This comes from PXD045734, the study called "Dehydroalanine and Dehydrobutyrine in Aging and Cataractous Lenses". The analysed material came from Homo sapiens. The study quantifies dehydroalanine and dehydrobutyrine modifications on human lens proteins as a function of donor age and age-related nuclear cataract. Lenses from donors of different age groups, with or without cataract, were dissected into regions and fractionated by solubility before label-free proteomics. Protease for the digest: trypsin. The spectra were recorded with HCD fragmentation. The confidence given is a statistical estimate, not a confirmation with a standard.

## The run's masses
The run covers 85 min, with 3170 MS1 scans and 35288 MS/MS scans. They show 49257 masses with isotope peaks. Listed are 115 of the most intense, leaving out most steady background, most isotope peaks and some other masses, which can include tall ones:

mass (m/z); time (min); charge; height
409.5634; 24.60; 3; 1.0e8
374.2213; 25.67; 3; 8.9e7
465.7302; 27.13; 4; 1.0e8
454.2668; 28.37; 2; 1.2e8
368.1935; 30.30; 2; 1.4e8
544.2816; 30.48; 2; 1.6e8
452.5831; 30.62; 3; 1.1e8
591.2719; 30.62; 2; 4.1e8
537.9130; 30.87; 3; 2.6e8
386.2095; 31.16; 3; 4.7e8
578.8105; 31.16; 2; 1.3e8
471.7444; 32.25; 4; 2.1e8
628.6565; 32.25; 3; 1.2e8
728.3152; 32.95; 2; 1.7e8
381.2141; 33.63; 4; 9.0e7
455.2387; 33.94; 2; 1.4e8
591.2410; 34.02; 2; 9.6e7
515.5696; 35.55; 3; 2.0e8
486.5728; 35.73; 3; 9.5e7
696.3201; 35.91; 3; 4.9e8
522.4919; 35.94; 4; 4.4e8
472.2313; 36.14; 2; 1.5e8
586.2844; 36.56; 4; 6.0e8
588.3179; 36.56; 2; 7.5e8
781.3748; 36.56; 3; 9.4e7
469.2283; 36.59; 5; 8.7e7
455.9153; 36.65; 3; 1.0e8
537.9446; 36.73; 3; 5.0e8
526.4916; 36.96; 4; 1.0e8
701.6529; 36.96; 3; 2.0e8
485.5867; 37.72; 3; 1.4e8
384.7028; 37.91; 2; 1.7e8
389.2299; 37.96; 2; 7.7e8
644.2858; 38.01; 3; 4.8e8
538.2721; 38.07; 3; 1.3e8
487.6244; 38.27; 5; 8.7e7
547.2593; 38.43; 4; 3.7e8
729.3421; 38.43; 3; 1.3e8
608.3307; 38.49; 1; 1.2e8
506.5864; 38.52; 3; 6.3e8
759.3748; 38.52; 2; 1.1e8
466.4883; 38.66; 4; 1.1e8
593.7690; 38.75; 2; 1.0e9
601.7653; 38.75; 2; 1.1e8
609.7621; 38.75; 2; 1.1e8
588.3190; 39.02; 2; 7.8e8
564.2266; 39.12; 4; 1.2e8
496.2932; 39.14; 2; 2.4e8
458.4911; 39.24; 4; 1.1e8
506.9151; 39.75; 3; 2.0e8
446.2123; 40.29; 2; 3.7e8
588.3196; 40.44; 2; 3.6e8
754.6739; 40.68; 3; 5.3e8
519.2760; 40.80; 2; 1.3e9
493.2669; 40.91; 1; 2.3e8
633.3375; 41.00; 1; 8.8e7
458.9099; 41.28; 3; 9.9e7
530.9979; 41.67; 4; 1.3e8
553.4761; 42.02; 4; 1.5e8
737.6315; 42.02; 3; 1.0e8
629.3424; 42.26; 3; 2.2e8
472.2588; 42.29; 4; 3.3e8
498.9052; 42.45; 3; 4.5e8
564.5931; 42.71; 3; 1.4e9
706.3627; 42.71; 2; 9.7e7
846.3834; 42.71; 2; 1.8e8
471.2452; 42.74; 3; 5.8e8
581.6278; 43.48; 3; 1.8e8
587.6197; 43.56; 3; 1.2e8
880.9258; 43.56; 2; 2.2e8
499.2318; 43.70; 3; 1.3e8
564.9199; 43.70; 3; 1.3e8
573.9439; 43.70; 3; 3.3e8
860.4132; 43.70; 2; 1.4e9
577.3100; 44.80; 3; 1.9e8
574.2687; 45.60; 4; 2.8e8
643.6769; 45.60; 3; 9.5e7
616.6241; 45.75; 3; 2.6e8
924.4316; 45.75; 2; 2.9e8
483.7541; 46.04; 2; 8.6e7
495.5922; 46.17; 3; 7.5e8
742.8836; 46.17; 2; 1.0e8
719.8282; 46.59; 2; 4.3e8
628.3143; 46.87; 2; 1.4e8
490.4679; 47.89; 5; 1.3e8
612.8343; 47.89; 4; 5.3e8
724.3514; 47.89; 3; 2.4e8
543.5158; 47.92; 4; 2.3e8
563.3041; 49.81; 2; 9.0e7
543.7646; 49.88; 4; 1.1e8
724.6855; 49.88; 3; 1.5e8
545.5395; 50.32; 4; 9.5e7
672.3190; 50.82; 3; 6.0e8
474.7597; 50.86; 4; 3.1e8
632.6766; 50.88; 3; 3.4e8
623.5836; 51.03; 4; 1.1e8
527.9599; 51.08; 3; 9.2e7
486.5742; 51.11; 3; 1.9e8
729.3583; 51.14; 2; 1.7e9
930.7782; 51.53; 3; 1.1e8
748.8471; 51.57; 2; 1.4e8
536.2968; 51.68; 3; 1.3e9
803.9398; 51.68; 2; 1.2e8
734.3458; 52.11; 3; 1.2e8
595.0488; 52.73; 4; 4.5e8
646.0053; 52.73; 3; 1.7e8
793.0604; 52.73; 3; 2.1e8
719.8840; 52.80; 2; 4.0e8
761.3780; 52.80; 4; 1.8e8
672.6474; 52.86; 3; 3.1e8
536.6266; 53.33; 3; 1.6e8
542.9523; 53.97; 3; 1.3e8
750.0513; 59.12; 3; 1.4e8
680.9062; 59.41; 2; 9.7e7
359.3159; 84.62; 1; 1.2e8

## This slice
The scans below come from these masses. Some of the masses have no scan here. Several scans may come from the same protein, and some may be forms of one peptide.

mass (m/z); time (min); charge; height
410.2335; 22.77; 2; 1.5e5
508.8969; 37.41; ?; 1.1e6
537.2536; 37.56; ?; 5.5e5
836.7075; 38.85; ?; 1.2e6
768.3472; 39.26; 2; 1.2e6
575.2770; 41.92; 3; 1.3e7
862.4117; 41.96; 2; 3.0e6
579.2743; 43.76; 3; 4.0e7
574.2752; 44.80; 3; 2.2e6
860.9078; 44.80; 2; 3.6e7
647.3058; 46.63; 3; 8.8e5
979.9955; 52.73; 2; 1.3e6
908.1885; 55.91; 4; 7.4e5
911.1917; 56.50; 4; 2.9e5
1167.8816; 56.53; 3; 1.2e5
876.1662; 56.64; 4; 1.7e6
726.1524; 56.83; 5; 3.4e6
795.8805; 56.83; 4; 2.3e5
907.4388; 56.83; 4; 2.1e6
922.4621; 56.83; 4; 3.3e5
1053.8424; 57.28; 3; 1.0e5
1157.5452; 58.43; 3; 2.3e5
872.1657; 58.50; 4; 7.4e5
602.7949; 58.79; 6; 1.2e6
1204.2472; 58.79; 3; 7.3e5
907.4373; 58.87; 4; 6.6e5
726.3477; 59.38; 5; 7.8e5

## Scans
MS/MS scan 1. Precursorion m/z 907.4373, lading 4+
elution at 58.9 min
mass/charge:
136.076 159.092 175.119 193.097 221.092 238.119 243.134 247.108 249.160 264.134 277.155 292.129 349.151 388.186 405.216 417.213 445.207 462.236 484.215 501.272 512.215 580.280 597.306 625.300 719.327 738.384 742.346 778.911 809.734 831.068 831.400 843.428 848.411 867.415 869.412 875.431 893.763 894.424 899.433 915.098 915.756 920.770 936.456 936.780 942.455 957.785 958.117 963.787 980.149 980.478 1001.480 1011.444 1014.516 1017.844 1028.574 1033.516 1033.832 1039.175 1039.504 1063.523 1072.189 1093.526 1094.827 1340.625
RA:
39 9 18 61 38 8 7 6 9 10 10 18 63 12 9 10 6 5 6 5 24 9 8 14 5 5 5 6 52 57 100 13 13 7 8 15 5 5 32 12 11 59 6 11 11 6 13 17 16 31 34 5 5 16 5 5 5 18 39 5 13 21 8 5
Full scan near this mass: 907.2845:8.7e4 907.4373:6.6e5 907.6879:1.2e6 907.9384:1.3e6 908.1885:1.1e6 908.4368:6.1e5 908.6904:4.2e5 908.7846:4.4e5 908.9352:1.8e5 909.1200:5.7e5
Identified fragments: 136.076 is Y immonium | 159.092 is W immonium | 175.119 is y1 | 193.097 is a2 | 221.092 is b2 | 349.151 is b3 | 405.216 is QYL internal | 512.215 is b4 | 597.306 is a5 | 625.300 is b5 | 738.384 is b6 | 843.428 is y14-64^2 | 875.431 is y14^2 | 1014.516 is y8-17
Putative peptide: GYQYLLEPGDFRHWNEWGAFQPQM(+15.99)QSLRR picked at isotope +1, probability 70%; alternatively GYQYLLEPGDFRHWN(+0.98)EWGAFQPQM(+15.99)QSLRR, probability 20%
From: Beta-crystallin B1 (CRYBB1, P53674)

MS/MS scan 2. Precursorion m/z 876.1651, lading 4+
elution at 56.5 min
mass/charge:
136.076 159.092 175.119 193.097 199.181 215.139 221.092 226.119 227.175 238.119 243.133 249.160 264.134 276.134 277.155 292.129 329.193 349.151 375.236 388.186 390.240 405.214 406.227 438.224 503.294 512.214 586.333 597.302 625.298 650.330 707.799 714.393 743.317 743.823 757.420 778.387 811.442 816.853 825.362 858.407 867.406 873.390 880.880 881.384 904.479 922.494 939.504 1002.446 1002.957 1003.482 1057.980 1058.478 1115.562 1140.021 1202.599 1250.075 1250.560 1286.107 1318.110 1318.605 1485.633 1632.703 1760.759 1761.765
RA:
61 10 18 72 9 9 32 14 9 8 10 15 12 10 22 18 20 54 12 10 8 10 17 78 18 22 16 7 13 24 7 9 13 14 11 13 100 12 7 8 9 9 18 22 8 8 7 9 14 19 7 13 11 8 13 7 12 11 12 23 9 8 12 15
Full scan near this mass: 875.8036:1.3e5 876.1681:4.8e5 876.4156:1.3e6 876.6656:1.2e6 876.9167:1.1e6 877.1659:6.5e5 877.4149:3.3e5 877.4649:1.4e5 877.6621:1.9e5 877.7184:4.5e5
Identified fragments: 136.076 is Y immonium | 159.092 is W immonium | 175.119 is y1 | 193.097 is a2 | 199.181 is LL-28 internal | 215.139 is LE-28 internal | 221.092 is b2 | 226.119 is QP internal | 227.175 is LL internal | 243.133 is LE internal | 249.160 is YL-28 internal | 264.134 is YQ-28 internal | 276.134 is FQ internal | 277.155 is YL internal | 292.129 is YQ internal | 349.151 is b3 | 375.236 is y3 | 390.240 is YLL internal | 405.214 is QYL internal | 406.227 is y7-64^2 | 438.224 is y7^2 | 503.294 is y4 | 512.214 is b4 | 586.333 is y5-64 | 597.302 is a5 | 625.298 is b5 | 650.330 is y5 | 714.393 is y6-64 | 778.387 is y6 | 811.442 is y7-64 | 858.407 is y7-17 | 939.504 is y8-64 | 1286.107 is y21-64^2 | 1318.110 is y21^2 | 1318.605 is y21^2 13C
Putative peptide: GYQYLLEPGDFRHWNEW(+31.99)GAFQPQM(+15.99)QSLR, probability 15%; alternatively GYQYLLEPGDFRHW(+31.99)NEWGAFQPQM(+15.99)QSLR, probability 15%
The site of the modification is ambiguous.
From: Beta-crystallin B1 (CRYBB1, P53674), if the peptide is right

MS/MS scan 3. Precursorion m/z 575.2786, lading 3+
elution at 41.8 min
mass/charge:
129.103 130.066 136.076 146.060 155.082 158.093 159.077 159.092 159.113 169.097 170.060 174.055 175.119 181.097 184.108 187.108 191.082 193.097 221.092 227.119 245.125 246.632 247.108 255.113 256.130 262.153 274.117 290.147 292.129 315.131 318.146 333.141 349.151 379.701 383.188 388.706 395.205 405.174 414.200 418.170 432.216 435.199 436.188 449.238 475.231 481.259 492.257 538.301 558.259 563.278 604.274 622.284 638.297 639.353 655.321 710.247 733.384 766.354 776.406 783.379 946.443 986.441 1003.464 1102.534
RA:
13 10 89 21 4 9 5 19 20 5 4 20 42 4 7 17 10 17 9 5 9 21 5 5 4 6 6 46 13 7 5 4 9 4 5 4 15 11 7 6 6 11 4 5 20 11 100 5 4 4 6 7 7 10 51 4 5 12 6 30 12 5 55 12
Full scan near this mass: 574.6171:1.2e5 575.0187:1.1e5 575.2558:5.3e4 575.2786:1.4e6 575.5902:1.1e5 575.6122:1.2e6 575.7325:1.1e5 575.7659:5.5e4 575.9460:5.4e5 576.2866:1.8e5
Identified fragments: 136.076 is Y immonium | 155.082 is PG internal | 158.093 is y1-17 | 159.077 is GT internal | 159.092 is W immonium | 159.113 is a2 | 169.097 is b2-18 | 175.119 is y1 | 187.108 is b2 | 193.097 is GY-28 internal | 221.092 is GY internal | 246.632 is y4^2 | 256.130 is b3-18 | 274.117 is TW(+3.99)-18 internal | 292.129 is TW(+3.99) internal | 318.146 is YPG internal | 333.141 is SSGT internal | 349.151 is GTW(+3.99) internal | 395.205 is y3 | 414.200 is b5-18 | 475.231 is y4-17 | 492.257 is y4 | 604.274 is b6-18 | 622.284 is b6 | 638.297 is y5-17 | 655.321 is y5 | 766.354 is y6-17 | 783.379 is y6 | 946.443 is y7 | 986.441 is y8-17 | 1003.464 is y8 | 1102.534 is y9
Putative peptide: VSSGTW(+3.99)VGYQYPGYR, probability 90%
From: Beta-crystallin B1 (CRYBB1, P53674)

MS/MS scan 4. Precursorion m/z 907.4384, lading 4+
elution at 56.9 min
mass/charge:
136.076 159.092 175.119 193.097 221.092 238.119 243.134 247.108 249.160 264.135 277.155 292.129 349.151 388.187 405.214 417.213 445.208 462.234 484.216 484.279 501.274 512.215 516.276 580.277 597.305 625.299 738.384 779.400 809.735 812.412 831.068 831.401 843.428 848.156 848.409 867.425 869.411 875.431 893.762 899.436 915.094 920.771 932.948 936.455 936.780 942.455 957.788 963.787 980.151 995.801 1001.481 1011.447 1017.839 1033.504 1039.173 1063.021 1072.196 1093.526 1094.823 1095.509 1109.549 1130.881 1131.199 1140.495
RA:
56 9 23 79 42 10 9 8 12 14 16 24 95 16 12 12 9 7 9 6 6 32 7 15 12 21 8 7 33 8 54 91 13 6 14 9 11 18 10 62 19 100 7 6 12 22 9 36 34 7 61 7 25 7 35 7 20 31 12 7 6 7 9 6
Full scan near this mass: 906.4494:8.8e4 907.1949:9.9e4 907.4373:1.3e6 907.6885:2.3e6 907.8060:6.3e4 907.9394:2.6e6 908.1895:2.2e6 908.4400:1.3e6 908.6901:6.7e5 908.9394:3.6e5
Identified fragments: 136.076 is Y immonium | 159.092 is W immonium | 175.119 is y1 | 193.097 is a2 | 221.092 is b2 | 243.134 is LE internal | 249.160 is YL-28 internal | 264.135 is YQ-28 internal | 277.155 is YL internal | 292.129 is YQ internal | 349.151 is b3 | 405.214 is QYL internal | 484.279 is y8-64^2 | 512.215 is b4 | 516.276 is y8^2 | 597.305 is a5 | 625.299 is b5 | 738.384 is b6 | 831.068 is y19^3 | 831.401 is y19^3 13C | 843.428 is y14-64^2 | 867.425 is b7 | 869.411 is y20^3 | 875.431 is y14^2 | 920.771 is y22^3 | 932.948 is y15^2 | 963.787 is y23^3 | 1001.481 is y24^3 | 1039.173 is y25^3 | 1093.526 is y26^3
Putative peptide: GYQYLLEPGDFRHWN(+0.98)EWGAFQPQM(+15.99)QSLRR, probability 55%; alternatively GYQYLLEPGDFRHWNEWGAFQPQM(+15.99)QSLRR picked at isotope +1, probability 25%; alternatively GYQYLLEPGDFRHWN(+0.98)EWGAFQP(+15.99)QMQSLRR, probability 10%
From: Beta-crystallin B1 (CRYBB1, P53674)

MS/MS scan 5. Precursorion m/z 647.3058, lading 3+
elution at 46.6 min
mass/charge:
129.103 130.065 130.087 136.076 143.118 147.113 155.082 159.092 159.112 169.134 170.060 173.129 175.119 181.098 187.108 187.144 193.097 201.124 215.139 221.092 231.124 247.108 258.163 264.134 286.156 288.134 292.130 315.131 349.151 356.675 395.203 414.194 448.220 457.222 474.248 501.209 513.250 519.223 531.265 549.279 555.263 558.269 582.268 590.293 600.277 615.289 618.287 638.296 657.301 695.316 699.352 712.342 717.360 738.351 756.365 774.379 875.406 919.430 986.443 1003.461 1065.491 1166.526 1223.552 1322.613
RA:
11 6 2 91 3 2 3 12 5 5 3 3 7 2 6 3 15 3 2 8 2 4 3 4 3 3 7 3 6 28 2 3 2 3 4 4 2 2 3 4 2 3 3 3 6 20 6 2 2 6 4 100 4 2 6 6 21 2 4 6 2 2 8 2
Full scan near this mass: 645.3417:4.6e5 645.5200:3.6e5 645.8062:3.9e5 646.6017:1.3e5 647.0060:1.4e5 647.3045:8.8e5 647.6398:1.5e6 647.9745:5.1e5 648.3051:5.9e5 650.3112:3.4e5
Identified fragments: 136.076 is Y immonium | 155.082 is PG internal | 159.092 is W immonium | 159.112 is a2 | 187.108 is b2 | 221.092 is y2-18 | 264.134 is YQ-28 internal | 286.156 is WV internal | 288.134 is TW internal | 292.130 is YQ internal | 349.151 is GYQ internal | 356.675 is y6^2 | 395.203 is y3 | 414.194 is b5-18 | 448.220 is VGYQ internal | 474.248 is PGYR internal | 531.265 is PGYRG internal | 558.269 is y4 | 590.293 is a6 | 600.277 is b6-18 | 615.289 is y5 | 618.287 is b6 | 695.316 is y6-17 | 699.352 is b7-18 | 712.342 is y6 | 717.360 is b7 | 756.365 is b8-18 | 774.379 is b8 | 875.406 is y7 | 919.430 is b9-18 | 986.443 is y8-17 | 1003.461 is y8 | 1065.491 is b10 | 1166.526 is y9 | 1223.552 is y10 | 1322.613 is y11
Putative peptide: VSSGTWVGYQYPGYRGY, probability 99%
From: Beta-crystallin B1 (CRYBB1, P53674)

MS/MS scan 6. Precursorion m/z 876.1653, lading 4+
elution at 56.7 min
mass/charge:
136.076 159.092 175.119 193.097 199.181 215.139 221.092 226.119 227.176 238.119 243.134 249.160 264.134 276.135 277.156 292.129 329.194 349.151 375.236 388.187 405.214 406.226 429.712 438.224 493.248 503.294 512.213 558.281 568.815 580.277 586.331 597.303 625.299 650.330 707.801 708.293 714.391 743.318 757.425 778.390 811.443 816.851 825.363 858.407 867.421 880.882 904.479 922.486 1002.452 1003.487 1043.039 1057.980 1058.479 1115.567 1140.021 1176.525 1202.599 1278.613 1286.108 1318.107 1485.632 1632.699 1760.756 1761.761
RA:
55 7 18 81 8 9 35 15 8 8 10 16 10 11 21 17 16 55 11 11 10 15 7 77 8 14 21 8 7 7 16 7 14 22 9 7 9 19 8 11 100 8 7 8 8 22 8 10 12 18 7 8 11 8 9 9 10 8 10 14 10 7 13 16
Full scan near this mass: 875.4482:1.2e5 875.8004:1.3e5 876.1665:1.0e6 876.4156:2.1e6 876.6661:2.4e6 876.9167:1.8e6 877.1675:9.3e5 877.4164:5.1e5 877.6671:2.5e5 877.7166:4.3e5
Identified fragments: 136.076 is Y immonium | 159.092 is W immonium | 175.119 is y1 | 193.097 is a2 | 199.181 is LL-28 internal | 215.139 is LE-28 internal | 221.092 is b2 | 226.119 is QP internal | 227.176 is LL internal | 243.134 is LE internal | 249.160 is YL-28 internal | 264.134 is YQ-28 internal | 276.135 is FQ internal | 277.156 is YL internal | 292.129 is YQ internal | 349.151 is b3 | 375.236 is y3 | 405.214 is QYL internal | 406.226 is y7-64^2 | 429.712 is y7-17^2 | 438.224 is y7^2 | 493.248 is y8-18^2 | 503.294 is y4 | 512.213 is b4 | 586.331 is y5-64 | 597.303 is a5 | 625.299 is b5 | 650.330 is y5 | 714.391 is y6-64 | 778.390 is y6 | 811.443 is y7-64 | 858.407 is y7-17 | 867.421 is b7 | 1176.525 is b19^2 | 1286.108 is y21-64^2 | 1318.107 is y21^2
Putative peptide: GYQYLLEPGDFRHW(+31.99)NEWGAFQPQM(+15.99)QSLR, probability 40%; alternatively GYQYLLEPGDFRHWNEW(+31.99)GAFQPQM(+15.99)QSLR, probability 40%
The site of the modification is ambiguous.
From: Beta-crystallin B1 (CRYBB1, P53674), if the peptide is right

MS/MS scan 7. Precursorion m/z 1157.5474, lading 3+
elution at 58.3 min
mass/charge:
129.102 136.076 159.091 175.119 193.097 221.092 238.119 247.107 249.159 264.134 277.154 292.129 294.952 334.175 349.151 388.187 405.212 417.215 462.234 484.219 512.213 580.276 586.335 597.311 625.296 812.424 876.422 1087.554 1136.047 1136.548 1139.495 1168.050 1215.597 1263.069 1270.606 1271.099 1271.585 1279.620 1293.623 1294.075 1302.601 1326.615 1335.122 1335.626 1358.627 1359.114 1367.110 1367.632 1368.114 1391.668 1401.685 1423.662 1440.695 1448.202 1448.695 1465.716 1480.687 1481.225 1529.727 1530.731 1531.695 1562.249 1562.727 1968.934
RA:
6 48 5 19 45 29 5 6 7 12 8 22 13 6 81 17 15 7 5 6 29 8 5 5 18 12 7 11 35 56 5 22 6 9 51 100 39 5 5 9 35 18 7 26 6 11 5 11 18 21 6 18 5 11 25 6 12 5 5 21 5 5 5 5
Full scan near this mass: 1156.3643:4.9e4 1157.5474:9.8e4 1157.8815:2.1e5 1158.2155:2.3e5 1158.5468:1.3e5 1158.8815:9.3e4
Identified fragments: 136.076 is Y immonium | 159.091 is W immonium | 175.119 is y1 | 193.097 is a2 | 221.092 is b2 | 249.159 is YL-28 internal | 264.134 is YQ-28 internal | 277.154 is YL internal | 292.129 is YQ internal | 349.151 is b3 | 405.212 is QYL internal | 484.219 is a4 | 512.213 is b4 | 586.335 is y5-64 | 625.296 is b5 | 812.424 is y7-64 | 876.422 is y7 | 1087.554 is y9-64 | 1136.047 is y18-64^2 | 1136.548 is b10 | 1168.050 is y18^2 | 1279.620 is y11 | 1294.075 is y21-17^2 | 1302.601 is y21^2 | 1335.122 is y22-64^2 | 1358.627 is y22-17^2 | 1367.110 is y22^2 | 1391.668 is y23-64^2 | 1401.685 is y12-64 | 1423.662 is y23^2 | 1465.716 is y12 | 1530.731 is y13-64
Putative peptide: GYQYLLEPGDFRHWNEWGAFQPQ(+0.98)M(+15.99)QSLR, probability 45%; alternatively GYQYLLEPGDFRHWNEWGAFQPQM(+15.99)Q(+0.98)SLR, probability 35%
The site of the modification is ambiguous.
From: Beta-crystallin B1 (CRYBB1, P53674), if the peptide is right

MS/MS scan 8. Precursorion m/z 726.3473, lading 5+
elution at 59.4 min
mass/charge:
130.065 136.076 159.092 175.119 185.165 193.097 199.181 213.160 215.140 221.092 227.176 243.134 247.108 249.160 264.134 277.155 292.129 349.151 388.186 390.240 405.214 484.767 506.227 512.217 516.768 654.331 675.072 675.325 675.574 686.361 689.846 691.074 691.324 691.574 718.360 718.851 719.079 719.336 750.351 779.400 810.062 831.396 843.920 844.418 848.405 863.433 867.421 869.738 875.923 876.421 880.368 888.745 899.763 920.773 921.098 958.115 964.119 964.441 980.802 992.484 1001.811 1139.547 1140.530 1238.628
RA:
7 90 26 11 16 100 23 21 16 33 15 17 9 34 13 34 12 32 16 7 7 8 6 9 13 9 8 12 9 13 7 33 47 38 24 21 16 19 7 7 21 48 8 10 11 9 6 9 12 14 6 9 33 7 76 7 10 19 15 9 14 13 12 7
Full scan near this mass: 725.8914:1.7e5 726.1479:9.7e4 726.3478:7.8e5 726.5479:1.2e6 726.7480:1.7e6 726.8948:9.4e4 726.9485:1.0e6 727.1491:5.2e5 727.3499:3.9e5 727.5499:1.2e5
Identified fragments: 136.076 is Y immonium | 159.092 is W immonium | 175.119 is y1 | 193.097 is a2 | 199.181 is LL-28 internal | 215.140 is LE-28 internal | 221.092 is b2 | 227.176 is LL internal | 243.134 is LE internal | 249.160 is YL-28 internal | 264.134 is YQ-28 internal | 277.155 is YL internal | 292.129 is YQ internal | 349.151 is b3 | 390.240 is YLL internal | 405.214 is QYL internal | 484.767 is y8-64^2 | 512.217 is b4 | 516.768 is y8^2 | 654.331 is y10^2 | 686.361 is y12-64^2 | 689.846 is y11^2 | 718.360 is y12^2 | 831.396 is y19^3 | 843.920 is y14-64^2 | 844.418 is y14-64^2 13C | 867.421 is b7 | 869.738 is y20^3 | 875.923 is y14^2 | 876.421 is y14^2 13C | 888.745 is y21^3 | 921.098 is y22^3 | 964.119 is y23^3 | 1001.811 is y24^3
Putative peptide: GYQYLLEPGDFRHWN(+0.98)EWGAFQPQ(+0.98)M(+15.99)QSLRR, probability 35%; alternatively GYQYLLEPGDFRHWN(+0.98)EWGAFQPQM(+15.99)Q(+0.98)SLRR, probability 30%; alternatively GYQYLLEPGDFRHWNEWGAFQPQ(+0.98)M(+15.99)QSLRR picked at isotope +1, probability 25%
From: Beta-crystallin B1 (CRYBB1, P53674)

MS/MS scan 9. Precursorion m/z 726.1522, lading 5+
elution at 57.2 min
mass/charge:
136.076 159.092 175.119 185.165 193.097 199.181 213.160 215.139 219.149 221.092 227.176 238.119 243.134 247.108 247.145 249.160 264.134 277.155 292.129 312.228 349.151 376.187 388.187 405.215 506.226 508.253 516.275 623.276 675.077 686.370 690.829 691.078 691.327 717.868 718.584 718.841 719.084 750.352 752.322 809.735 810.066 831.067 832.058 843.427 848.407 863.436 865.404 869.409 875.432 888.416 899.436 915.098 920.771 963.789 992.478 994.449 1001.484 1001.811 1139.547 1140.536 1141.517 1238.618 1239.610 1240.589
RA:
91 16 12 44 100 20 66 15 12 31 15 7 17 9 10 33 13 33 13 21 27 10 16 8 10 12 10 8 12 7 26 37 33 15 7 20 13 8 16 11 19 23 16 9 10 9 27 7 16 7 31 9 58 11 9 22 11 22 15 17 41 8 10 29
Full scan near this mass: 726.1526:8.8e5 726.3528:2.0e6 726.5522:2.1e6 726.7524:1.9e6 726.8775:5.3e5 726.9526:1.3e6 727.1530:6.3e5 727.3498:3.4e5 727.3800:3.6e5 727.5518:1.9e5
Identified fragments: 136.076 is Y immonium | 159.092 is W immonium | 175.119 is y1 | 193.097 is a2 | 221.092 is b2 | 349.151 is b3 | 405.215 is QYL internal | 516.275 is y8^2 | 717.868 is y12^2 | 750.352 is b18^3 | 843.427 is y14-64^2 | 875.432 is y14^2
Putative peptide: GYQYLLEPGDFRHWNEWGAFQPQM(+15.99)QSLRR picked at isotope +1, probability 55%; alternatively GYQYLLEPGDFRHWN(+0.98)EWGAFQPQM(+15.99)QSLRR, probability 20%; alternatively GYQYLLEPGDFRHWNEWGAFQP(+15.99)QMQSLRR picked at isotope +1, probability 10%
From: Beta-crystallin B1 (CRYBB1, P53674)

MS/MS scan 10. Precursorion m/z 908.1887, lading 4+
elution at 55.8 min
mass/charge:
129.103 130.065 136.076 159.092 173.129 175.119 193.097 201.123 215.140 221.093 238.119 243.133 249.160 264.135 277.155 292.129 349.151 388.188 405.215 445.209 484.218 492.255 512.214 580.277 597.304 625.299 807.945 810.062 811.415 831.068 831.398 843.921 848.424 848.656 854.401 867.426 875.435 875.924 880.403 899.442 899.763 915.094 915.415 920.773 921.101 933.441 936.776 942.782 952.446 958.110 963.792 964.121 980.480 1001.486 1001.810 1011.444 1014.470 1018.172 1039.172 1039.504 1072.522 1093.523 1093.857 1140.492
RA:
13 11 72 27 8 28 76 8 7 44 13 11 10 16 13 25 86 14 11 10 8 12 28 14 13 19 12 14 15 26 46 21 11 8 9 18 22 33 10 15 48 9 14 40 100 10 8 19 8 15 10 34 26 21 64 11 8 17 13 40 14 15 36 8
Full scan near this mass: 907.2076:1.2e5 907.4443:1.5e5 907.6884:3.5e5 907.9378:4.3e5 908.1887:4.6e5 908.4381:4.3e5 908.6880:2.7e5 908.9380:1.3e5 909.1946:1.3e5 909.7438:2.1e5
Identified fragments: 136.076 is Y immonium | 159.092 is W immonium | 175.119 is y1 | 193.097 is a2 | 221.093 is b2 | 349.151 is b3 | 405.215 is QYL internal | 484.218 is a4 | 512.214 is b4 | 597.304 is a5 | 625.299 is b5 | 867.426 is b7 | 875.435 is y14^2
Putative peptide: GYQYLLEPGDFRHW(+3.99)NEWGAFQPQM(+15.99)QSLRR, probability 20%; alternatively GYQYLLEP(+15.99)GDFRHW(+3.99)NEWGAFQPQMQSLRR, probability 10%
The site of the modification is ambiguous.
From: Beta-crystallin B1 (CRYBB1, P53674), if the peptide is right

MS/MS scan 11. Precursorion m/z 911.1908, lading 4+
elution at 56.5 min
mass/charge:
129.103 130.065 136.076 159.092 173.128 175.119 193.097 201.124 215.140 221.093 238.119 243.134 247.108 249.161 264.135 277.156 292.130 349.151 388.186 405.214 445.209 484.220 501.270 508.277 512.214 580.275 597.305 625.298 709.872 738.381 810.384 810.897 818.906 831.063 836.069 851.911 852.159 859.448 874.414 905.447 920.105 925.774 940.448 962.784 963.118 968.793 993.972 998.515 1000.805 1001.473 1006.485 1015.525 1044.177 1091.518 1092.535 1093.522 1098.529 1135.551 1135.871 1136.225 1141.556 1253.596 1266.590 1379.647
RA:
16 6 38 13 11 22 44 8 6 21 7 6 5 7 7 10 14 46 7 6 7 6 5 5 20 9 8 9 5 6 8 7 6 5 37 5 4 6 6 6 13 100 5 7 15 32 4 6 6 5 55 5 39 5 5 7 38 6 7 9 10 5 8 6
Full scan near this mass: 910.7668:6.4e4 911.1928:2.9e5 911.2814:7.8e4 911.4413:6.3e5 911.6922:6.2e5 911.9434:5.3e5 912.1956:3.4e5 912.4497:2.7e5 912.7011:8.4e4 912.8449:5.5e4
Identified fragments: 136.076 is Y immonium | 159.092 is W immonium | 173.128 is SL-28 internal | 175.119 is y1 | 193.097 is a2 | 201.124 is SL internal | 215.140 is LE-28 internal | 221.093 is b2 | 243.134 is LE internal | 249.161 is YL-28 internal | 264.135 is YQ-28 internal | 277.156 is YL internal | 292.130 is YQ internal | 349.151 is b3 | 405.214 is QYL internal | 484.220 is a4 | 508.277 is y8^2 | 512.214 is b4 | 597.305 is a5 | 625.298 is b5 | 709.872 is y12^2 | 738.381 is b6 | 810.384 is y13-17^2 | 818.906 is y13^2 | 836.069 is y19^3 | 874.414 is y20^3 | 925.774 is y22^3 | 940.448 is y15^2 | 968.793 is y23^3 | 998.515 is y8-17 | 1006.485 is y24^3 | 1044.177 is y25^3 | 1098.529 is y26^3 | 1253.596 is y19^2 | 1379.647 is y22-17^2
Putative peptide: GYQYLLEPGDFRHWNEW(+31.99)GAFQPQMQSLRR, probability 40%
From: Beta-crystallin B1 (CRYBB1, P53674), if the peptide is right

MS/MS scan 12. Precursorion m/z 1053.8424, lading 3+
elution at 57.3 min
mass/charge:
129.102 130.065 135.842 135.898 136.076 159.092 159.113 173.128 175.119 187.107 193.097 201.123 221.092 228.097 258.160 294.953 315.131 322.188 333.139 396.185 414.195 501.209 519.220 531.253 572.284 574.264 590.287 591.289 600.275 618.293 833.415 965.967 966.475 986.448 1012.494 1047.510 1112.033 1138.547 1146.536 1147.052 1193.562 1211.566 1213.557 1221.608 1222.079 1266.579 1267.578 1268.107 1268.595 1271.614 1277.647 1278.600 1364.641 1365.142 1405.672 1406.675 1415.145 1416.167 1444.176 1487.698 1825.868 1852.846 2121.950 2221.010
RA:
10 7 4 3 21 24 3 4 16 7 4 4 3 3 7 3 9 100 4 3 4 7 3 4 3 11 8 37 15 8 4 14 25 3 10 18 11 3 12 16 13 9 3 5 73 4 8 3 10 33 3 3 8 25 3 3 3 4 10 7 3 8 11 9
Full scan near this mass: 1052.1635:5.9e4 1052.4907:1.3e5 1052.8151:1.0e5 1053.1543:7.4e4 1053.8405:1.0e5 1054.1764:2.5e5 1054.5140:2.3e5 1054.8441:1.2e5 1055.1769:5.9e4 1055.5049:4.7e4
Identified fragments: 136.076 is Y immonium | 159.092 is W immonium | 159.113 is a2 | 175.119 is y1 | 187.107 is b2 | 193.097 is GY-28 internal | 221.092 is GY internal | 322.188 is y2 | 333.139 is SSGT internal | 414.195 is b5-18 | 574.264 is y5-17 | 591.289 is y5 | 600.275 is b6-18 | 618.293 is b6 | 833.415 is y7 | 965.967 is y16^2 | 966.475 is y16^2 13C | 1047.510 is y17^2 | 1112.033 is y18^2 | 1193.562 is y19^2 | 1211.566 is b21-18^2 | 1213.557 is y20-17^2 | 1222.079 is y20^2 | 1271.614 is y21^2 | 1364.641 is y22^2 | 1365.142 is y22^2 13C | 1406.675 is y23-17^2 | 1415.145 is y23^2
Putative peptide: VSSGTWVGYQ(+0.98)YPGYRGYQYLLEPGDFR, probability 95%
From: Beta-crystallin B1 (CRYBB1, P53674)

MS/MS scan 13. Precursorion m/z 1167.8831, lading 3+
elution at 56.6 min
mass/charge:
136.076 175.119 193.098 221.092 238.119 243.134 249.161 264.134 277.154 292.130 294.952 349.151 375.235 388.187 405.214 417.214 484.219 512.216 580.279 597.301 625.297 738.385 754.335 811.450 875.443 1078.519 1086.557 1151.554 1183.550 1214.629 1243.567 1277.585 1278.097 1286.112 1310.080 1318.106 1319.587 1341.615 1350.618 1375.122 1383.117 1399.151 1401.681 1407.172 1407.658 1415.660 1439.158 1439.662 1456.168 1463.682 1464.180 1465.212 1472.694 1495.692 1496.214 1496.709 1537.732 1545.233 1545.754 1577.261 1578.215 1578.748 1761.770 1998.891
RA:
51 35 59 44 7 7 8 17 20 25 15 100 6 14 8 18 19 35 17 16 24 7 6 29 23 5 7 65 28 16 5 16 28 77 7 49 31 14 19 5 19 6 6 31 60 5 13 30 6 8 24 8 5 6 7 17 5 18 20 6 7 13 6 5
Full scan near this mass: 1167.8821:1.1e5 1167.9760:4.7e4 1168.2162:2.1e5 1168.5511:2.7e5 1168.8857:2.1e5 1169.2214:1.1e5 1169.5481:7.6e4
Identified fragments: 136.076 is Y immonium | 175.119 is y1 | 193.098 is a2 | 221.092 is b2 | 349.151 is b3 | 375.235 is y3 | 405.214 is QYL internal | 484.219 is a4 | 512.216 is b4 | 597.301 is a5 | 625.297 is b5 | 738.385 is b6 | 875.443 is y7 | 1151.554 is y18-64^2 | 1183.550 is y18^2 | 1214.629 is y11-64 | 1318.106 is y21^2 | 1407.172 is y23-64^2 | 1439.158 is y23^2 | 1439.662 is y23^2 13C | 1495.692 is y24^2 | 1496.709 is y12 | 1545.233 is y25-64^2 | 1577.261 is y25^2
Putative peptide: GYQYLLEPGDFRHWNEW(+31.99)GAFQPQM(+15.99)QSLR, probability 30%
From: Beta-crystallin B1 (CRYBB1, P53674), if the peptide is right

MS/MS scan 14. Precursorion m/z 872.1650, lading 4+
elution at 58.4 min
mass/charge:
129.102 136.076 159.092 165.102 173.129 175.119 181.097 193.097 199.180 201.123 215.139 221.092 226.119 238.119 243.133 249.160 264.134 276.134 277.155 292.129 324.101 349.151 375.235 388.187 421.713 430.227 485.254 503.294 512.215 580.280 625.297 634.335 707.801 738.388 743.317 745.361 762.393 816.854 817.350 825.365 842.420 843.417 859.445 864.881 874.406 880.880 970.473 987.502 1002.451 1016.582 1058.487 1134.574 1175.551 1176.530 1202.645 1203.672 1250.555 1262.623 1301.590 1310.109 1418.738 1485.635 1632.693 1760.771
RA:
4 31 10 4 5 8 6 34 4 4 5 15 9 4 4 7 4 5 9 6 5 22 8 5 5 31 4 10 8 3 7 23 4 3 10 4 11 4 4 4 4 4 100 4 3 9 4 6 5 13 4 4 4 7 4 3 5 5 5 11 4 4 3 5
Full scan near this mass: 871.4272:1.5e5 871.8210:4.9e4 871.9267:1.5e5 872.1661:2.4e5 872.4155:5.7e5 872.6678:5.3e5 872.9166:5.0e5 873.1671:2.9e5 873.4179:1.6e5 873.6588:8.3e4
Identified fragments: 136.076 is Y immonium | 159.092 is W immonium | 173.129 is SL-28 internal | 175.119 is y1 | 193.097 is a2 | 201.123 is SL internal | 215.139 is LE-28 internal | 221.092 is b2 | 226.119 is QP internal | 243.133 is LE internal | 249.160 is YL-28 internal | 264.134 is YQ-28 internal | 276.134 is FQ internal | 277.155 is YL internal | 292.129 is YQ internal | 349.151 is b3 | 375.235 is y3 | 421.713 is y7-17^2 | 430.227 is y7^2 | 485.254 is y8-18^2 | 503.294 is y4 | 512.215 is b4 | 625.297 is b5 | 634.335 is y5 | 738.388 is b6 | 745.361 is y6-17 | 762.393 is y6 | 842.420 is y7-17 | 843.417 is y7-17 13C | 859.445 is y7 | 970.473 is y8-17 | 987.502 is y8 | 1134.574 is y9 | 1175.551 is y18^2 | 1176.530 is b19^2 | 1262.623 is y11 | 1301.590 is y21-17^2 | 1310.109 is y21^2
Putative peptide: GYQYLLEPGDFRHWNEW(+31.99)GAFQPQMQSLR, probability 40%; alternatively GYQYLLEPGDFRHW(+31.99)NEWGAFQPQMQSLR, probability 40%
The site of the modification is ambiguous.
From: Beta-crystallin B1 (CRYBB1, P53674)

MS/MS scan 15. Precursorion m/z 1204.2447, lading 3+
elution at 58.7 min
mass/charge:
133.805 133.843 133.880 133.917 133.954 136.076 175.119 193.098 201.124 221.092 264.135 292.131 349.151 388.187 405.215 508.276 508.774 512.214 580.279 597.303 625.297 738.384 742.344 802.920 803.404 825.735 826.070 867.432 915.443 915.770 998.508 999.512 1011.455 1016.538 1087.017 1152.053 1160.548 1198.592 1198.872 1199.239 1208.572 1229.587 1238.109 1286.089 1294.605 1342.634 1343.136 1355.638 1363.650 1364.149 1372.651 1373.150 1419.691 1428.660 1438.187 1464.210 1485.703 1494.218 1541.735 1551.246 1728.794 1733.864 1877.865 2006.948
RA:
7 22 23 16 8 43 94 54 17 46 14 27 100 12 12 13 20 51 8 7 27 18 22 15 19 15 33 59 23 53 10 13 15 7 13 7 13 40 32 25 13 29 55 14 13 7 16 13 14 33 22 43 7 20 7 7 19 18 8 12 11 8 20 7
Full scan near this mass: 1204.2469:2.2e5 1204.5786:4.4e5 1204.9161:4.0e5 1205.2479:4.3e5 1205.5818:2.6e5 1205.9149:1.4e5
Identified fragments: 136.076 is Y immonium | 175.119 is y1 | 193.098 is a2 | 201.124 is SL internal | 221.092 is b2 | 264.135 is YQ-28 internal | 292.131 is YQ internal | 349.151 is b3 | 405.215 is QYL internal | 508.774 is y8^2 | 512.214 is b4 | 597.303 is a5 | 625.297 is b5 | 738.384 is b6 | 803.404 is y13^2 | 867.432 is b7 | 998.508 is y8-18 | 999.512 is y8-17 | 1016.538 is y8 | 1160.548 is b19^2 | 1229.587 is y19-17^2 | 1238.109 is y19^2 | 1363.650 is y22-18^2 | 1364.149 is y22-17^2 | 1372.651 is y22^2 | 1373.150 is y22^2 13C | 1428.660 is y23-17^2 | 1541.735 is y25-17^2
Putative peptide: GYQYLLEPGDFRHWNEWGAFQPQMQ(+0.98)SLRR, probability 35%; alternatively GYQYLLEPGDFRHWNEWGAFQPQ(+0.98)MQSLRR, probability 30%; alternatively GYQYLLEPGDFRHWN(+0.98)EWGAFQPQMQSLRR, probability 15%; alternatively GYQYLLEPGDFRHWNEWGAFQ(+0.98)PQMQSLRR, probability 5%
The site of the modification is ambiguous.
From: Beta-crystallin B1 (CRYBB1, P53674)

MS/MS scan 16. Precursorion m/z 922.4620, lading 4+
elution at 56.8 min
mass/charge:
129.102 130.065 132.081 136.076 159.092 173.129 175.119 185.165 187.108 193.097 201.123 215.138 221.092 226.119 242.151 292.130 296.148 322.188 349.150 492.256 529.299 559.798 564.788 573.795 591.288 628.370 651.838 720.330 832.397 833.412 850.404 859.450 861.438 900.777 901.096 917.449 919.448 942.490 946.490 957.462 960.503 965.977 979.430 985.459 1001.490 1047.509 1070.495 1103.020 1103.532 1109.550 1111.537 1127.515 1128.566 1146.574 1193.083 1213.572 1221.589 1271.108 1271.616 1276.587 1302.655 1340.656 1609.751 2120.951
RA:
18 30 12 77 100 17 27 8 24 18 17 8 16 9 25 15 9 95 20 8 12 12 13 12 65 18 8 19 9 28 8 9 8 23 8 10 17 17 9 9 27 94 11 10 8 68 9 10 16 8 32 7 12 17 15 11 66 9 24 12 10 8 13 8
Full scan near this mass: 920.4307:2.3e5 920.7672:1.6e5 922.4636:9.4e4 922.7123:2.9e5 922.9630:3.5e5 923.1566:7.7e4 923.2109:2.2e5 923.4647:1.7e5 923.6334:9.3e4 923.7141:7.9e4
Relative to scan 12, this peptide measures about 527.31 Da heavier. Recurring here: scan 12's y1, y2, y5, y7, y16^2 and y17^2.
Identified fragments: 129.102 is a2 | 136.076 is Y immonium | 159.092 is W immonium | 175.119 is y1 | 187.108 is SV internal | 193.097 is GY-28 internal | 221.092 is GY internal | 226.119 is b3-18 | 292.130 is YQ internal | 296.148 is y5^2 | 322.188 is y2 | 349.150 is GYQ internal | 529.299 is b5 | 564.788 is b11-18^2 | 573.795 is b11^2 | 591.288 is y5 | 628.370 is b6 | 651.838 is b13^2 | 720.330 is y6 | 833.412 is y7 | 859.450 is b9 | 917.449 is y15^2 | 942.490 is b10-18 | 946.490 is y8 | 957.462 is y16-17^2 | 960.503 is b10 | 965.977 is y16^2 | 1047.509 is y17^2 | 1103.020 is y18-17^2 | 1109.550 is y9 | 1111.537 is y18^2 | 1128.566 is b11-18 | 1146.574 is b11 | 1193.083 is y19^2 | 1221.589 is y20^2 | 1271.108 is y21^2 | 1271.616 is y21^2 13C | 1302.655 is b13
Putative peptide: VGSVK(+58.01)VSSGTWVGYQYPGYRGYQYLLEPGDFR, probability 70%
From: Beta-crystallin B1 (CRYBB1, P53674), if the peptide is right

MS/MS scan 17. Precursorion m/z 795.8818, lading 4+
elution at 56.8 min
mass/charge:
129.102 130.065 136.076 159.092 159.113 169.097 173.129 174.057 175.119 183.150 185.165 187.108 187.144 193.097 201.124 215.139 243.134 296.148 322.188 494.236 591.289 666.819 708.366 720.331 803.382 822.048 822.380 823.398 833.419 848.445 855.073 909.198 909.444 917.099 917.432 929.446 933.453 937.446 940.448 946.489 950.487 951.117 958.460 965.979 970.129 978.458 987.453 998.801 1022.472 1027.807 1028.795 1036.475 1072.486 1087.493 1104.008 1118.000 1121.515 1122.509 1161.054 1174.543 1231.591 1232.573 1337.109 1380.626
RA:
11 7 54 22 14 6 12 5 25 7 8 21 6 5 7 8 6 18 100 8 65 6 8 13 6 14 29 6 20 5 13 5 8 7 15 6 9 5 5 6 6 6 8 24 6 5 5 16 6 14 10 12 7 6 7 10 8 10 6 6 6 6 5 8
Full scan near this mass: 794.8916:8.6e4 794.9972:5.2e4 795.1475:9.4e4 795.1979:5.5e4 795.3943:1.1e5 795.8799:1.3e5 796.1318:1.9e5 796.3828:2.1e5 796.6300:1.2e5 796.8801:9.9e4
Identified fragments: none
Putative peptide: none found

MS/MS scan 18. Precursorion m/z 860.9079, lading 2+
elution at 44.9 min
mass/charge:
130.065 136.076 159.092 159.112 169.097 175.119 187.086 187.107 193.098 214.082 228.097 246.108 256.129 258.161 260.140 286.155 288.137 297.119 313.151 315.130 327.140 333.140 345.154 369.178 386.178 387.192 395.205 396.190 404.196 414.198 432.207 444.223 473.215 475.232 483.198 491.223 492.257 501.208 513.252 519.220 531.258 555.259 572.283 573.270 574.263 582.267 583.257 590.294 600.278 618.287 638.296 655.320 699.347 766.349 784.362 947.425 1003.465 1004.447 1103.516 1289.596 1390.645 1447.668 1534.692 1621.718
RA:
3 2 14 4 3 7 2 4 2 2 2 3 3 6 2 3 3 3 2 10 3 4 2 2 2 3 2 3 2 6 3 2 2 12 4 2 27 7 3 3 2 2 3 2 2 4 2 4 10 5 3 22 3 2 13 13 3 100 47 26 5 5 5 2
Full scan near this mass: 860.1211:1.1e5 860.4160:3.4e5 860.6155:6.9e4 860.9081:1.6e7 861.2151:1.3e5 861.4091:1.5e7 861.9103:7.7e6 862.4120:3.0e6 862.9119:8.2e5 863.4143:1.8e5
Compared with scan 12, this peptide measures about 1438.70 Da lighter. Shared peaks include that scan's b2, b6 and y1.
Identified fragments: 136.076 is Y immonium | 159.092 is W immonium | 159.112 is a2 | 169.097 is b2-18 | 175.119 is y1 | 187.107 is b2 | 228.097 is SGT-18 internal | 246.108 is SGT internal | 256.129 is b3-18 | 258.161 is WV-28 internal | 286.155 is WV internal | 313.151 is b4-18 | 333.140 is SSGT internal | 345.154 is GTW internal | 395.205 is y3 | 414.198 is b5-18 | 432.207 is b5 | 444.223 is GTWV internal | 475.232 is y4-17 | 492.257 is y4 | 590.294 is a6 | 600.278 is b6-18 | 618.287 is b6 | 638.296 is y5-17 | 655.320 is y5 | 699.347 is b7-18 | 784.362 is y6 | 947.425 is y7 | 1004.447 is y8 | 1103.516 is y9 | 1289.596 is y10 | 1390.645 is y11 | 1447.668 is y12 | 1534.692 is y13 | 1621.718 is y14
Putative peptide: VSSGTWVGYQ(+0.98)YPGYR, probability 99%
From: Beta-crystallin B1 (CRYBB1, P53674)

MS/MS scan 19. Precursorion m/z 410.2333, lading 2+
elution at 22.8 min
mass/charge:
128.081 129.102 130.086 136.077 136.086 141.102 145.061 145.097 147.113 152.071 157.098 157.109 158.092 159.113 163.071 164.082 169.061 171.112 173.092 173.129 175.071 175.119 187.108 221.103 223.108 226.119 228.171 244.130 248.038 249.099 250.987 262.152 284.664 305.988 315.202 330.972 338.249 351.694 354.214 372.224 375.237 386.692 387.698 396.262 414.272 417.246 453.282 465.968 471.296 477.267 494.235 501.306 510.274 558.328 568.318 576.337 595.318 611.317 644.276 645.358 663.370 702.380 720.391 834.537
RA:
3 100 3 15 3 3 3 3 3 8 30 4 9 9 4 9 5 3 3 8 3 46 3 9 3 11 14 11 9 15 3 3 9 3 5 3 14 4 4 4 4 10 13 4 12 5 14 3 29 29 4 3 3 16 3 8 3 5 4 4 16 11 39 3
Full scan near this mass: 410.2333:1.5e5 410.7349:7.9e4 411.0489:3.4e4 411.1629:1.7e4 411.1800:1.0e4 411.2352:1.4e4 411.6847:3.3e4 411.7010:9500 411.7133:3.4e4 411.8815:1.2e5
Identified fragments: 129.102 is a2 | 145.061 is y2-18 | 157.098 is b2 | 159.113 is SV-28 internal | 163.071 is y2 | 175.071 is SS internal | 187.108 is SV internal | 226.119 is b3-18 | 228.171 is VK internal | 244.130 is b3 | 315.202 is SVK internal | 351.694 is y8-18^2 | 372.224 is GSVK internal | 414.272 is SVKV internal | 453.282 is b5-18 | 471.296 is b5 | 477.267 is y5 | 558.328 is y6-18 | 576.337 is y6 | 645.358 is y7-18 | 663.370 is y7 | 702.380 is y8-18 | 720.391 is y8
Putative peptide: VGSVKVSSG, probability 99%
From: Beta-crystallin B1 (CRYBB1, P53674)

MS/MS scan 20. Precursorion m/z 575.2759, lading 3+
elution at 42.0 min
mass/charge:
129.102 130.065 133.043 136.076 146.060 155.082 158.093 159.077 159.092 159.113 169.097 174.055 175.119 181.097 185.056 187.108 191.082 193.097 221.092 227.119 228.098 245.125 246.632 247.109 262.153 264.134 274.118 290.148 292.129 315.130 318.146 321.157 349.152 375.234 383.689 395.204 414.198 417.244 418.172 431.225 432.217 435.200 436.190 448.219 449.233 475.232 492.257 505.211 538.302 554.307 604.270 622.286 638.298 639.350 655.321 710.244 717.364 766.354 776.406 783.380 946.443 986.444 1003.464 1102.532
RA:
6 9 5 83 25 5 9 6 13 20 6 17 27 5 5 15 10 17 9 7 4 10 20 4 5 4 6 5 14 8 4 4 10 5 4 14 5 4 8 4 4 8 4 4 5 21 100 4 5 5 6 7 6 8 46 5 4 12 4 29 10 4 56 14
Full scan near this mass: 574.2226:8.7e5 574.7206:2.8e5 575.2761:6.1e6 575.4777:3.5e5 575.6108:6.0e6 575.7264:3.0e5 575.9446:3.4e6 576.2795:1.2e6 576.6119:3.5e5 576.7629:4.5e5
Same precursor as scan 3 and at about the same time. Recurring here: scan 3's y3, y4, y4^2, y5, y6, y7, y8 and y9.
Identified fragments: 136.076 is Y immonium | 155.082 is PG internal | 158.093 is y1-17 | 159.077 is GT internal | 159.092 is W immonium | 159.113 is a2 | 169.097 is b2-18 | 175.119 is y1 | 187.108 is b2 | 193.097 is GY-28 internal | 221.092 is GY internal | 246.632 is y4^2 | 262.153 is W(+3.99)V-28 internal | 264.134 is TW(+3.99)-28 internal | 274.118 is TW(+3.99)-18 internal | 290.148 is W(+3.99)V internal | 292.129 is TW(+3.99) internal | 318.146 is YPG internal | 321.157 is y2-17 | 349.152 is GTW(+3.99) internal | 395.204 is y3 | 414.198 is b5-18 | 448.219 is GTW(+3.99)V internal | 475.232 is y4-17 | 492.257 is y4 | 604.270 is b6-18 | 622.286 is b6 | 638.298 is y5-17 | 655.321 is y5 | 766.354 is y6-17 | 783.380 is y6 | 946.443 is y7 | 986.444 is y8-17 | 1003.464 is y8 | 1102.532 is y9
Putative peptide: VSSGTW(+3.99)VGYQYPGYR, probability 90%
From: Beta-crystallin B1 (CRYBB1, P53674)

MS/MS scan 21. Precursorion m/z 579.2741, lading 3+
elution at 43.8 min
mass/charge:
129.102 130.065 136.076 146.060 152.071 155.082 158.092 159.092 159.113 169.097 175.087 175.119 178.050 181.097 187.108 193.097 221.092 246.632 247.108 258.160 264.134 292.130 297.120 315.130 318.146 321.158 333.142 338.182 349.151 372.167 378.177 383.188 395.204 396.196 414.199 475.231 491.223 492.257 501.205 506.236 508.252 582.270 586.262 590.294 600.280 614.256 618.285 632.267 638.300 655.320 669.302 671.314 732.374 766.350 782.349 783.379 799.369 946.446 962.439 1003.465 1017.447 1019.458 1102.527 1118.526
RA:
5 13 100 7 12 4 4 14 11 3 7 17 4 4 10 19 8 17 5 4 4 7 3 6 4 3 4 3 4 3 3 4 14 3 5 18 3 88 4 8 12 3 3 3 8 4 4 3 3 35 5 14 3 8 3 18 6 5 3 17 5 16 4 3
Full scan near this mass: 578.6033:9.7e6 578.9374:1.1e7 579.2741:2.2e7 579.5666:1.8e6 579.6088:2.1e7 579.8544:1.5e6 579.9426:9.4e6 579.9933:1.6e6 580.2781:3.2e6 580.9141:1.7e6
Identified fragments: none
Putative peptide: no peptide assigned

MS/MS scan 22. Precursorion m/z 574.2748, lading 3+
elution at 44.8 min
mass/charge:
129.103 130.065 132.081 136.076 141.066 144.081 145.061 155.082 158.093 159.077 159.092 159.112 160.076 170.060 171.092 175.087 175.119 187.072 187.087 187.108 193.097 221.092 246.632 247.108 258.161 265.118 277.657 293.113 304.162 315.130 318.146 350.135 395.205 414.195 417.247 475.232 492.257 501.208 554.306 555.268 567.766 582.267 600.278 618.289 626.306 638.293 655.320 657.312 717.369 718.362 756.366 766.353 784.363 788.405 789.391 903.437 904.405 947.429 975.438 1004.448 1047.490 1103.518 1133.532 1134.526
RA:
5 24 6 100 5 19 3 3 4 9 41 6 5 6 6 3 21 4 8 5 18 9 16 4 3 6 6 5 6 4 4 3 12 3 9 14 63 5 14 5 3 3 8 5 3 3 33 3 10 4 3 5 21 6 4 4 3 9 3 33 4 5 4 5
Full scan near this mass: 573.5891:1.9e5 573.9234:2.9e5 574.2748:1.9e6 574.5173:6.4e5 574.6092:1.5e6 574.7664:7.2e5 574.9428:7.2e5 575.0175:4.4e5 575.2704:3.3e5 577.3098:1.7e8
The same neutral mass as scan 18, in a different charge state and at about the same time. Recurring here: that scan's y1, y3, y4, y5, y6, y7, y8 and y9.
Identified fragments: 136.076 is Y immonium | 141.066 is GT-18 internal | 145.061 is SG internal | 155.082 is PG internal | 158.093 is y1-17 | 159.077 is GT internal | 159.092 is W immonium | 159.112 is a2 | 175.119 is y1 | 187.108 is b2 | 193.097 is GY-28 internal | 221.092 is GY internal | 246.632 is y4^2 | 265.118 is YQ(+0.98)-28 internal | 293.113 is YQ(+0.98) internal | 318.146 is YPG internal | 350.135 is GYQ(+0.98) internal | 395.205 is y3 | 414.195 is b5-18 | 475.232 is y4-17 | 492.257 is y4 | 600.278 is b6-18 | 618.289 is b6 | 638.293 is y5-17 | 655.320 is y5 | 756.366 is b8-18 | 784.363 is y6 | 947.429 is y7 | 1004.448 is y8 | 1103.518 is y9
Putative peptide: VSSGTWVGYQ(+0.98)YPGYR, probability 99%
From: Beta-crystallin B1 (CRYBB1, P53674)

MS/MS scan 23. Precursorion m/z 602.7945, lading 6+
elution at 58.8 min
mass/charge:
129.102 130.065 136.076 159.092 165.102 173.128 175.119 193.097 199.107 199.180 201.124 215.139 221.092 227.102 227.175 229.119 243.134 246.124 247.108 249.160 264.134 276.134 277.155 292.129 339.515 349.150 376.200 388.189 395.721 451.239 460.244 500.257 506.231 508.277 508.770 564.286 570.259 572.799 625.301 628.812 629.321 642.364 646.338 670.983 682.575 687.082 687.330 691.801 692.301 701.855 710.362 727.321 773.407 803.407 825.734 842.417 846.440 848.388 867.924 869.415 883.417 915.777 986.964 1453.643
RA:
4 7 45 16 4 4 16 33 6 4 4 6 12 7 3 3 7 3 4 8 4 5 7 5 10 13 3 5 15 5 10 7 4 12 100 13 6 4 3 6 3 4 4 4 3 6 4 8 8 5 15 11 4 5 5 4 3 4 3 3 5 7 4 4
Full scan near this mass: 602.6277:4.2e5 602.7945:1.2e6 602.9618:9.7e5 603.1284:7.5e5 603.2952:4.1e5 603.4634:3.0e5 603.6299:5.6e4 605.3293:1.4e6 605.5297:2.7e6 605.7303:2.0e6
Identified fragments: 136.076 is Y immonium | 159.092 is W immonium | 173.128 is SL-28 internal | 175.119 is y1 | 193.097 is a2 | 199.107 is EP-28 internal | 199.180 is LL-28 internal | 201.124 is SL internal | 215.139 is LE-28 internal | 221.092 is b2 | 227.102 is EP internal | 227.175 is LL internal | 243.134 is LE internal | 249.160 is YL-28 internal | 264.134 is YQ-28 internal | 276.134 is FQ internal | 277.155 is YL internal | 292.129 is YQ internal | 339.515 is y8^3 | 349.150 is b3 | 395.721 is y6^2 | 451.239 is y7-18^2 | 460.244 is y7^2 | 500.257 is y8-17^2 | 508.770 is y8^2 | 564.286 is y9-17^2 | 572.799 is y9^2 | 625.301 is b5 | 642.364 is y5-17 | 646.338 is y10^2 | 701.855 is y12-17^2 | 710.362 is y12^2 | 773.407 is y6-17 | 803.407 is y13^2 | 825.734 is y19^3 | 867.924 is y14^2
Putative peptide: GYQYLLEPGDFRHWNEWGAFQPQ(+0.98)MQSLRR picked at isotope +1, probability 85%
From: Beta-crystallin B1 (CRYBB1, P53674)

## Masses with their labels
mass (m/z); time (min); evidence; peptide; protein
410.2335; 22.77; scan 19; VGSVKVSSG; CRYBB1
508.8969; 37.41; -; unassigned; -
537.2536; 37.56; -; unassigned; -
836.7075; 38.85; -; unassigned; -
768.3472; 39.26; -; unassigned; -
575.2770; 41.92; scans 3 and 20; VSSGTW(+3.99)VGYQYPGYR; CRYBB1
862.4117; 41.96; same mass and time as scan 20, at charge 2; VSSGTW(+3.99)VGYQYPGYR; CRYBB1
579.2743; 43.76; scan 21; unassigned; -
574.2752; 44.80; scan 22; VSSGTWVGYQ(+0.98)YPGYR; CRYBB1
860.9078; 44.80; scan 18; VSSGTWVGYQ(+0.98)YPGYR; CRYBB1
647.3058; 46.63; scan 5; VSSGTWVGYQYPGYRGY; CRYBB1
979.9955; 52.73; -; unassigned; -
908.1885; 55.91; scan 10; GYQYLLEPGDFRHW(+3.99)NEWGAFQPQM(+15.99)QSLRR (only a guess); CRYBB1, if the peptide is right
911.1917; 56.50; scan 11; GYQYLLEPGDFRHWNEW(+31.99)GAFQPQMQSLRR (only a guess); CRYBB1, if the peptide is right
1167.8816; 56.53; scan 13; GYQYLLEPGDFRHWNEW(+31.99)GAFQPQM(+15.99)QSLR (only a guess); CRYBB1, if the peptide is right
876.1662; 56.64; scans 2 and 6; GYQYLLEPGDFRHW(+31.99)NEWGAFQPQM(+15.99)QSLR (only a guess); CRYBB1, if the peptide is right
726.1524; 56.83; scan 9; GYQYLLEPGDFRHWNEWGAFQPQM(+15.99)QSLRR picked at isotope +1 (modification uncertain); CRYBB1
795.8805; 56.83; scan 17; unassigned; -
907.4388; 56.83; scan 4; GYQYLLEPGDFRHWN(+0.98)EWGAFQPQM(+15.99)QSLRR (modification uncertain); CRYBB1
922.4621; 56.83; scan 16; VGSVK(+58.01)VSSGTWVGYQYPGYRGYQYLLEPGDFR (uncertain); CRYBB1, if the peptide is right
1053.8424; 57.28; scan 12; VSSGTWVGYQ(+0.98)YPGYRGYQYLLEPGDFR; CRYBB1
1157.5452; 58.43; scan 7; GYQYLLEPGDFRHWNEWGAFQPQ(+0.98)M(+15.99)QSLR (only a guess); CRYBB1, if the peptide is right
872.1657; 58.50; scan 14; GYQYLLEPGDFRHWNEW(+31.99)GAFQPQMQSLR (site uncertain); CRYBB1
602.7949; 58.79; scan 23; GYQYLLEPGDFRHWNEWGAFQPQ(+0.98)MQSLRR picked at isotope +1; CRYBB1
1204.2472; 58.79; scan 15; GYQYLLEPGDFRHWNEWGAFQPQMQ(+0.98)SLRR (site uncertain); CRYBB1
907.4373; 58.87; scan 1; GYQYLLEPGDFRHWNEWGAFQPQM(+15.99)QSLRR picked at isotope +1 (modification uncertain); CRYBB1
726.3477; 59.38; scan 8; GYQYLLEPGDFRHWN(+0.98)EWGAFQPQ(+0.98)M(+15.99)QSLRR (modification uncertain); CRYBB1

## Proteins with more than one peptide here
- Scans 1, 3, 4, 5, 8, 9, 12, 14, 15, 18, 19, 20, 22 and 23: 6 peptides of Beta-crystallin B1 (CRYBB1, P53674). These scans cover residues 183-231 of its 252 residues. Scans 2, 6, 7, 10, 11, 13 and 16 may belong here too.